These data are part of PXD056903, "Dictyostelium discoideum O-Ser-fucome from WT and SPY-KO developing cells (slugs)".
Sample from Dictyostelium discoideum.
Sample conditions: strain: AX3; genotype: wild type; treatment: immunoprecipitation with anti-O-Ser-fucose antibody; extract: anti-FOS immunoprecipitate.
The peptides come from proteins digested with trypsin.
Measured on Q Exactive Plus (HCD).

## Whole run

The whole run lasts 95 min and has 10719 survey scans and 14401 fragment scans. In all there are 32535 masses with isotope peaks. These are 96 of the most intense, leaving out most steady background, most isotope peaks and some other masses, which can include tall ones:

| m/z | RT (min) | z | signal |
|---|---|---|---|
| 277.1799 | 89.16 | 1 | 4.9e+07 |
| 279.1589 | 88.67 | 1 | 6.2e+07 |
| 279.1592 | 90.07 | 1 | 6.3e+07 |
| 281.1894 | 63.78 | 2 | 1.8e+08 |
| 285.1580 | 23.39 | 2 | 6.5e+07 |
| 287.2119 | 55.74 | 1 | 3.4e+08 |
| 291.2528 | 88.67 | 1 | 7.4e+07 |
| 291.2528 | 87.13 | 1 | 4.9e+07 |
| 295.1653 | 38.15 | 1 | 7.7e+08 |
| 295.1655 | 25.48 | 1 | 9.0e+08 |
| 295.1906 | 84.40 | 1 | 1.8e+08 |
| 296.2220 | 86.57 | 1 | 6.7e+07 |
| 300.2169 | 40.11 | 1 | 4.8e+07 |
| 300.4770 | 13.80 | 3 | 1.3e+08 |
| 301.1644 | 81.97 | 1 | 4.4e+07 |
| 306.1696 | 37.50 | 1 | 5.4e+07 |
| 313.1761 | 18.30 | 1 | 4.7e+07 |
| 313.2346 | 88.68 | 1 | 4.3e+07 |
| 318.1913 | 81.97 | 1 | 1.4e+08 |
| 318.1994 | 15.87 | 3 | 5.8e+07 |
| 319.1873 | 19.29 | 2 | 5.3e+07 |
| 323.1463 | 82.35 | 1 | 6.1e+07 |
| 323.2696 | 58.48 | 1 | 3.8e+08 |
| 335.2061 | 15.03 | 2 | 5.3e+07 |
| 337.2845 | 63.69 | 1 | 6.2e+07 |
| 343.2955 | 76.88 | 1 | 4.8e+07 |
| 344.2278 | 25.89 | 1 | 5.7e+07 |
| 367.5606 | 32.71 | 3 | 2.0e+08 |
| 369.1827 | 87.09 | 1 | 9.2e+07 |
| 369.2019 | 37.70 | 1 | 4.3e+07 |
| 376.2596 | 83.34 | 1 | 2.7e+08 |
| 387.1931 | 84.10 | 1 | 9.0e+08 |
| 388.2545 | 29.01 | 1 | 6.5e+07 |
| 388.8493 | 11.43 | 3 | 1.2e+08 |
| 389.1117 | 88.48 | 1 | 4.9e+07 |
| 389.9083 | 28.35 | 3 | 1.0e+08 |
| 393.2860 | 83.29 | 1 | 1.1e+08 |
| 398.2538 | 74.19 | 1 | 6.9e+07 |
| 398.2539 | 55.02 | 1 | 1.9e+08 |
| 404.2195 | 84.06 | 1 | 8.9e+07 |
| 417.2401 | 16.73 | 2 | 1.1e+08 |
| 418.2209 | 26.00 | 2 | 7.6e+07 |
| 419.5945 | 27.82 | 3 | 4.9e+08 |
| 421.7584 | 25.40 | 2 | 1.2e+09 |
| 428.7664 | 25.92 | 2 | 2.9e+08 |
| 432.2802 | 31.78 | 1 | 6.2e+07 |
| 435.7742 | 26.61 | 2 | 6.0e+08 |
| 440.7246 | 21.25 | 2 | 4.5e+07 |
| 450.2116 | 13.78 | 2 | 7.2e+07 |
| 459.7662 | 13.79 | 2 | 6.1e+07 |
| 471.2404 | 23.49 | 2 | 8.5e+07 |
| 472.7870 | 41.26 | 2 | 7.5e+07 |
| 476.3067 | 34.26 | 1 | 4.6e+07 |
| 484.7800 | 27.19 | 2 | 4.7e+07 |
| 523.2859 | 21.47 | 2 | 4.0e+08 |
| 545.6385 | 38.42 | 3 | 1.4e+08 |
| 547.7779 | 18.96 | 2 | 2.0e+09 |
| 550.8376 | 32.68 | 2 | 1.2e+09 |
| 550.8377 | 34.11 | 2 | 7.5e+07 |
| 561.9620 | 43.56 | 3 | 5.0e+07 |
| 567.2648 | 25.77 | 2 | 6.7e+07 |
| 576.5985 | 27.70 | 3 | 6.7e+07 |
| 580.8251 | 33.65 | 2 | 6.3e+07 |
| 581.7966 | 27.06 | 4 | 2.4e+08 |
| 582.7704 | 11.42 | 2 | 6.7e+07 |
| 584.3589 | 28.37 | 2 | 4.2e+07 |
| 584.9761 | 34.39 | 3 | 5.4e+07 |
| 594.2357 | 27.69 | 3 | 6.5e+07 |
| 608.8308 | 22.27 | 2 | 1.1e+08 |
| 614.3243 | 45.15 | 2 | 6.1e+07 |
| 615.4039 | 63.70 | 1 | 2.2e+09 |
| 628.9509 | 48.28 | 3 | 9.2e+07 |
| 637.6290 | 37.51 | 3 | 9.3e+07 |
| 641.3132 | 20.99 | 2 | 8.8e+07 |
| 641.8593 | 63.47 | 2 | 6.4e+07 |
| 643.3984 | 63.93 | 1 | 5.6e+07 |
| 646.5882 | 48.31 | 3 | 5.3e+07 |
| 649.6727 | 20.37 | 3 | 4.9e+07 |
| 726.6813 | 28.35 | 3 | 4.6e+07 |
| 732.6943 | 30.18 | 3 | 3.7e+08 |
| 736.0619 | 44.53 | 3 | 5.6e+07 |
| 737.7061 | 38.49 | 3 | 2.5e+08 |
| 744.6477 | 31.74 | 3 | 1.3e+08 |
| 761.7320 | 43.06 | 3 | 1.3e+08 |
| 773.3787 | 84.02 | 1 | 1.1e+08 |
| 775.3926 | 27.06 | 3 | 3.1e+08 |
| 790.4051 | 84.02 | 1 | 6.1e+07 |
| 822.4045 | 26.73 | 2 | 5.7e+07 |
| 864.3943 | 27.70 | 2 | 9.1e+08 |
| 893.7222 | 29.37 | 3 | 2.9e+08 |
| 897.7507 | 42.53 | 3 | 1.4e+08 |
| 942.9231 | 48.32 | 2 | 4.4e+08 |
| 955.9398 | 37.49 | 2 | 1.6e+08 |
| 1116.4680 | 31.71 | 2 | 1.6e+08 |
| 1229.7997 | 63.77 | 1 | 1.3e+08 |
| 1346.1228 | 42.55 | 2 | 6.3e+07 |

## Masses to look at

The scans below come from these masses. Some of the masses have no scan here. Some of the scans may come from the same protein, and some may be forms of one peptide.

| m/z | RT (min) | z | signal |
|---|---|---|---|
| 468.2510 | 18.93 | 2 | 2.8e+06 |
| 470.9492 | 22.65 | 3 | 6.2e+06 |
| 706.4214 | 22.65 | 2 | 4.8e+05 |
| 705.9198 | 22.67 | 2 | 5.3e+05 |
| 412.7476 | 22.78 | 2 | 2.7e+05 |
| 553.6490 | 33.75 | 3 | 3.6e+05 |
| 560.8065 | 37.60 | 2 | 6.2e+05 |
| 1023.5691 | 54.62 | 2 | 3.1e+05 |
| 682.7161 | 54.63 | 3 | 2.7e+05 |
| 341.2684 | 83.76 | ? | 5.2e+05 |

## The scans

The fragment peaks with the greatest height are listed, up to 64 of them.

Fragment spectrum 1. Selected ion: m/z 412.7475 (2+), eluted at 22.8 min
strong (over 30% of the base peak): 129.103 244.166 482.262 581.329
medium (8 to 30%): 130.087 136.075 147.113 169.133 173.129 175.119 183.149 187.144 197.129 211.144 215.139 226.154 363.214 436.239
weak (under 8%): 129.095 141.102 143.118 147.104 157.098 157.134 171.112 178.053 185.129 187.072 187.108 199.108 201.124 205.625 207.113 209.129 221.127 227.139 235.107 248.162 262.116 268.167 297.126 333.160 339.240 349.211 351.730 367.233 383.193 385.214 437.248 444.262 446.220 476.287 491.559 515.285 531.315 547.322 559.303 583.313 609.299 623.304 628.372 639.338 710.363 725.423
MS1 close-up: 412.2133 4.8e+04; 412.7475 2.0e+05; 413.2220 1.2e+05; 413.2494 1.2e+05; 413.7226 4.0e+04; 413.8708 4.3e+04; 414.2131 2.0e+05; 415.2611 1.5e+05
Possible peptides:
  VPLGVDPK (99%)
Protein: Zinc finger CCCH domain-containing protein 15 homolog (DDB_G0292410, Q54DA5)
Matched peaks: 244.166 is y2, 581.329 is b6, 129.103 is y1-H2O, 482.262 is internal PLGVD, 147.113 is y1, 183.149 is internal PL-CO, 197.129 is b2, 226.154 is y2-H2O, 130.087 is y1-NH3, 363.214 is y7++, 169.133 is a2, 211.144 is internal PL, 628.372 is y6, 268.167 is internal PLG, 143.118 is internal LG-CO, 515.285 is y5, 171.112 is internal LG, 367.233 is b4, 725.423 is y7, 157.098 is internal GV, 339.240 is a4, 227.139 is y2-NH3

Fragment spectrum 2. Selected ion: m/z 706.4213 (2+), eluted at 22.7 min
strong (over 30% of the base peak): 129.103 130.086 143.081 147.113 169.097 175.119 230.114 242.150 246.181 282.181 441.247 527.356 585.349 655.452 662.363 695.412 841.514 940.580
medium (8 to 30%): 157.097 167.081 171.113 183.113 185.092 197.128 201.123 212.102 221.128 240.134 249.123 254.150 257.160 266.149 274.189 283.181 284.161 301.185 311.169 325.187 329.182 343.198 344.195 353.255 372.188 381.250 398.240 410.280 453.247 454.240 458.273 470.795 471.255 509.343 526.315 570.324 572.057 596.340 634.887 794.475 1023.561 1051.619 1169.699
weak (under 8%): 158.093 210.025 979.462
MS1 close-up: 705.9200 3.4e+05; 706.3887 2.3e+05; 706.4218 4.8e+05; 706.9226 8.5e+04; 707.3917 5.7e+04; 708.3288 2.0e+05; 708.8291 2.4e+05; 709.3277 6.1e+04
Possible peptides:
  AAVTQVGEKPALVK via the M+1 peak (99%)
Protein: Small ribosomal subunit protein uS19 (rps15, Q54N17)
Matched peaks: 841.514 is y8, 527.356 is y5, 129.103 is y1-H2O, 230.114 is internal TQ, 940.580 is y9, 242.150 is b3, 282.181 is internal PAL, 147.113 is y1, 585.349 is y11++, 246.181 is y2, 655.452 is y6, 143.081 is b2, 130.086 is y1-NH3, 169.097 is internal PA, 201.123 is internal VT, 325.187 is b4-H2O, 343.198 is b4, 1169.699 is y11, 471.255 is b5, 381.250 is internal PALV, 329.182 is internal VTQ, 453.247 is b5-H2O, 570.324 is b6, 470.795 is y9++, 634.887 is y12++, 157.097 is internal VG, 183.113 is internal VT-H2O, 311.169 is internal VTQ-H2O, 410.280 is internal KPAL, 1051.619 is y10-NH3, 171.113 is internal AV, 212.102 is internal TQ-H2O, 526.315 is y10-NH3++

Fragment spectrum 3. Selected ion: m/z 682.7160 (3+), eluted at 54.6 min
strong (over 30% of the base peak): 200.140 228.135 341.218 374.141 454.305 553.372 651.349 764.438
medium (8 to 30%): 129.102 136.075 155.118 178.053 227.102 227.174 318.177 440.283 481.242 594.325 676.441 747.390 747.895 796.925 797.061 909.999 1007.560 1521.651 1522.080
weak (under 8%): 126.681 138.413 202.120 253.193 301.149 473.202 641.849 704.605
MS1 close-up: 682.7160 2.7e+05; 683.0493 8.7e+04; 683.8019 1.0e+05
Possible peptides:
  NILIVPEM[+15.9949]IGSVIGIYNGK (98%)
Protein: Small ribosomal subunit protein uS19 (rps15, Q54N17)
Matched peaks: 200.140 is a2, 651.349 is y6, 228.135 is b2, 341.218 is b3, 764.438 is y7, 454.305 is b4, 374.141 is internal PEM[+15.9949], 553.372 is b5, 136.075 is immonium Y, 481.242 is y4, 318.177 is y3, 129.102 is y1-H2O, 747.895 is y14++ 13C, 796.925 is y15++, 747.390 is y14++, 909.999 is y17++, 1007.560 is y10, 594.325 is y5, 227.102 is internal PE, 227.174 is internal IL, 301.149 is y3-NH3

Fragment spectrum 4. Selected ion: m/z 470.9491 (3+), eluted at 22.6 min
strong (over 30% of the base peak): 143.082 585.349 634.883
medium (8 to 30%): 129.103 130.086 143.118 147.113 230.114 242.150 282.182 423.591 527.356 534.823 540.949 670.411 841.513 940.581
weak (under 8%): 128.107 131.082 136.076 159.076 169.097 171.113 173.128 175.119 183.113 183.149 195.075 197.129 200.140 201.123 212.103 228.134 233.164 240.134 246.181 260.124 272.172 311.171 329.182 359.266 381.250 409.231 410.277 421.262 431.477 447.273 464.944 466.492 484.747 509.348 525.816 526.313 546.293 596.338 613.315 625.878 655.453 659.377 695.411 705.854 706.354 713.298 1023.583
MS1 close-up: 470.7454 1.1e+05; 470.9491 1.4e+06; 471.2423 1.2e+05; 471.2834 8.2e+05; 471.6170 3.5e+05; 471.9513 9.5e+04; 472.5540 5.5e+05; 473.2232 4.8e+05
Possible peptides:
  AAVTQVGEKPALVK (99%)
Protein: Small ribosomal subunit protein uS19 (rps15, Q54N17)
Matched peaks: 634.883 is y12++, 585.349 is y11++, 143.082 is b2, 230.114 is internal TQ, 841.513 is y8, 129.103 is y1-H2O, 527.356 is y5, 423.591 is y12+++, 147.113 is y1, 940.581 is y9, 282.182 is internal PAL, 242.150 is b3, 143.118 is internal AV-CO, 534.823 is y10++, 130.086 is y1-NH3, 311.171 is internal VTQ-H2O, 329.182 is internal VTQ, 246.181 is y2, 183.113 is internal VT-H2O, 169.097 is internal PA, 526.313 is y10-NH3++, 200.140 is internal QV-CO, 381.250 is internal PALV, 525.816 is y10-H2O++, 464.944 is parent-H2O+++, 201.123 is internal VT, 173.128 is internal VT-CO, 171.113 is internal AV, 655.453 is y6, 625.878 is y12-H2O++, 421.262 is y8++, 228.134 is internal QV, 410.277 is internal KPAL, 359.266 is y3, 212.103 is internal TQ-H2O, 447.273 is y13+++

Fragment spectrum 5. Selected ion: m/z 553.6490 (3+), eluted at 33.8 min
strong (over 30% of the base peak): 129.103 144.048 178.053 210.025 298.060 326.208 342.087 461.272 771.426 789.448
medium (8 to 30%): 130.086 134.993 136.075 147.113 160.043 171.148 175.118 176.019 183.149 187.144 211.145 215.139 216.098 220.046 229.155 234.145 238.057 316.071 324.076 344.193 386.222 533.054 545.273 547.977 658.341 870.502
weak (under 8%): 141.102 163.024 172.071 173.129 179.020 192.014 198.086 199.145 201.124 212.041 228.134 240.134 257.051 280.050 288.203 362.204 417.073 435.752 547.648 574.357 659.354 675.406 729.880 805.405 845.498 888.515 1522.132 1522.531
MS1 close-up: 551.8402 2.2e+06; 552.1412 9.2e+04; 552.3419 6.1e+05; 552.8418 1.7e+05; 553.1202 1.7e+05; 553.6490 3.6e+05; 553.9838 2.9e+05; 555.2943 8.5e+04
Possible peptides:
  KEAESILVNTIVQSK (99%)
Protein: Zinc finger CCCH domain-containing protein 15 homolog (DDB_G0292410, Q54DA5)
Matched peaks: 129.103 is y1-H2O, 771.426 is b7, 461.272 is y4, 789.448 is y7, 658.341 is b6, 547.977 is parent-NH3+++, 147.113 is y1, 234.145 is y2, 870.502 is b8, 130.086 is y1-NH3, 344.193 is y3-H2O, 574.357 is y5, 547.648 is parent-H2O+++, 675.406 is y6, 435.752 is b8++, 362.204 is y3, 888.515 is y8, 240.134 is b2-H2O

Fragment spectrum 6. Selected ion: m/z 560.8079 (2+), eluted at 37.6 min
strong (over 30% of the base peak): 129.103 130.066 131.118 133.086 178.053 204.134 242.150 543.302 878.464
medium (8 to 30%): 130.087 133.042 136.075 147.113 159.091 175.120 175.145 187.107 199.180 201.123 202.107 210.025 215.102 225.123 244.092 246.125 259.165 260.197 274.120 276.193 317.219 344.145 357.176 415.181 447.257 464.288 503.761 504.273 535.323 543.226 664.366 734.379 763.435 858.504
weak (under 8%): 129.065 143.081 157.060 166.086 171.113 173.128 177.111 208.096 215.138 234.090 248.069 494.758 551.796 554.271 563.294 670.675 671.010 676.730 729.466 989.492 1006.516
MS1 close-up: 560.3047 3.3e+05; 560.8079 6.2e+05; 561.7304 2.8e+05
Possible peptides:
  IQDVEAFLGK via the M+1 peak (99%)
Protein: Uncharacterized protein (DDB_G0281185, Q54UA6)
Matched peaks: 878.464 is y8, 242.150 is b2, 129.103 is y1-H2O, 204.134 is y2, 130.087 is y1-NH3, 147.113 is y1, 317.219 is y3, 357.176 is b3, 225.123 is b2-NH3, 187.107 is y2-NH3, 447.257 is y4-NH3, 415.181 is internal DVEA, 664.366 is y6, 763.435 is y7, 464.288 is y4, 535.323 is y5, 503.761 is y9++, 344.145 is internal DVE, 1006.516 is y9, 989.492 is y9-NH3, 551.796 is parent-NH3++, 494.758 is y9-H2O++

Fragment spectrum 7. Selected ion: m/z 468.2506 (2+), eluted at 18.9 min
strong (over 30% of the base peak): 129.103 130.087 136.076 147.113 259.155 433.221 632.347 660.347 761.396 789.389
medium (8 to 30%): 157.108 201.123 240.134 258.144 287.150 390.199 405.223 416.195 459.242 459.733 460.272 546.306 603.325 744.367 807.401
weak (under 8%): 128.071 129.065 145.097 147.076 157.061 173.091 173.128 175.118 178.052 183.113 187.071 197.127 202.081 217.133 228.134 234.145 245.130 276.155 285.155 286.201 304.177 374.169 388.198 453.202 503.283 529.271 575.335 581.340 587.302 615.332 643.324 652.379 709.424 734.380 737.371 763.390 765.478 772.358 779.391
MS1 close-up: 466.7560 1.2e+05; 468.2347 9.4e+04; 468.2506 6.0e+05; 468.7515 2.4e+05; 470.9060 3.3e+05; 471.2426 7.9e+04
Possible peptides:
  RFELGGEK (99%)
Protein: Large ribosomal subunit protein eL42 (rpl36a, Q55CW5)
Matched peaks: 129.103 is y1-H2O, 130.087 is y1-NH3, 147.113 is y1, 761.396 is a7, 789.389 is b7, 660.347 is b6, 433.221 is b3, 603.325 is b5, 405.223 is a3, 546.306 is b4, 390.199 is y4, 258.144 is y2-H2O, 459.242 is parent-H2O++, 416.195 is b3-NH3, 459.733 is parent-NH3++, 287.150 is b2-NH3, 228.134 is internal LGG, 503.283 is y5, 304.177 is b2, 643.324 is b6-NH3, 187.071 is internal GE, 779.391 is y7, 276.155 is y2, 772.358 is b7-NH3

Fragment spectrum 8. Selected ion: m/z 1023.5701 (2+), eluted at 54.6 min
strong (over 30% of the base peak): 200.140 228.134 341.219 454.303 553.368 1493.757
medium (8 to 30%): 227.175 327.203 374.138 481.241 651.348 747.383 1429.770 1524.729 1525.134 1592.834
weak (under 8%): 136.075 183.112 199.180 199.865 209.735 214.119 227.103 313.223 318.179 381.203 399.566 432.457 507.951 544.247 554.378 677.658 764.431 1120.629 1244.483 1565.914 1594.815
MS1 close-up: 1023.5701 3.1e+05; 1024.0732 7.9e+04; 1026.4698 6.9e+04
The same neutral mass as scan 3, in a different charge state and at about the same time. The peaks in common include that scan's b3, b4, b5, y3, y4, y6, y7 and y14++.
Possible peptides:
  NILIVPEM[+15.9949]IGSVIGIYNGK (99%)
Protein: Small ribosomal subunit protein uS19 (rps15, Q54N17)
Matched peaks: 341.219 is b3, 1493.757 is y14, 228.134 is b2, 200.140 is a2, 454.303 is b4, 553.368 is b5, 481.241 is y4, 651.348 is y6, 374.138 is internal PEM[+15.9949], 1592.834 is y15, 747.383 is y14++, 227.175 is internal IL, 1429.770 is y14-CH4SO, 318.179 is y3, 1120.629 is y11, 1565.914 is b15, 313.223 is a3, 227.103 is internal PE, 199.180 is internal IL-CO, 764.431 is y7, 544.247 is internal PEM[+15.9949]IG, 136.075 is immonium Y

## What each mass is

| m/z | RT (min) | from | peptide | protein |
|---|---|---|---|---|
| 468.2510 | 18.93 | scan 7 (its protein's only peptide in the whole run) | RFELGGEK | rpl36a (rests on one peptide) |
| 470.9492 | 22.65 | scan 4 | AAVTQVGEKPALVK | rps15 |
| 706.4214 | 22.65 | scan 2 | AAVTQVGEKPALVK via the M+1 peak | rps15 |
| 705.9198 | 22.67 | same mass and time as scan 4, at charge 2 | AAVTQVGEKPALVK | rps15 |
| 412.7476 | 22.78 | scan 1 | VPLGVDPK | DDB_G0292410 |
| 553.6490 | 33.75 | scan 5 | KEAESILVNTIVQSK | DDB_G0292410 |
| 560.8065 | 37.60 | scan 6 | IQDVEAFLGK via the M+1 peak | Uncharacterized protein (Q54UA6) |
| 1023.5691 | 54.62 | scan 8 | NILIVPEM[+15.9949]IGSVIGIYNGK | rps15 |
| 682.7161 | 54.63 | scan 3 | NILIVPEM[+15.9949]IGSVIGIYNGK | rps15 |
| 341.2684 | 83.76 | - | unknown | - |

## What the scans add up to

- Scans 1 and 5: 2 peptides of Zinc finger CCCH domain-containing protein 15 homolog (DDB_G0292410, Q54DA5). These scans cover residues 75-97 of its 373 residues.
- Scans 2, 3, 4 and 8: 2 peptides of Small ribosomal subunit protein uS19 (rps15, Q54N17). These scans cover residues 63-76 and 81-99 of its 144 residues.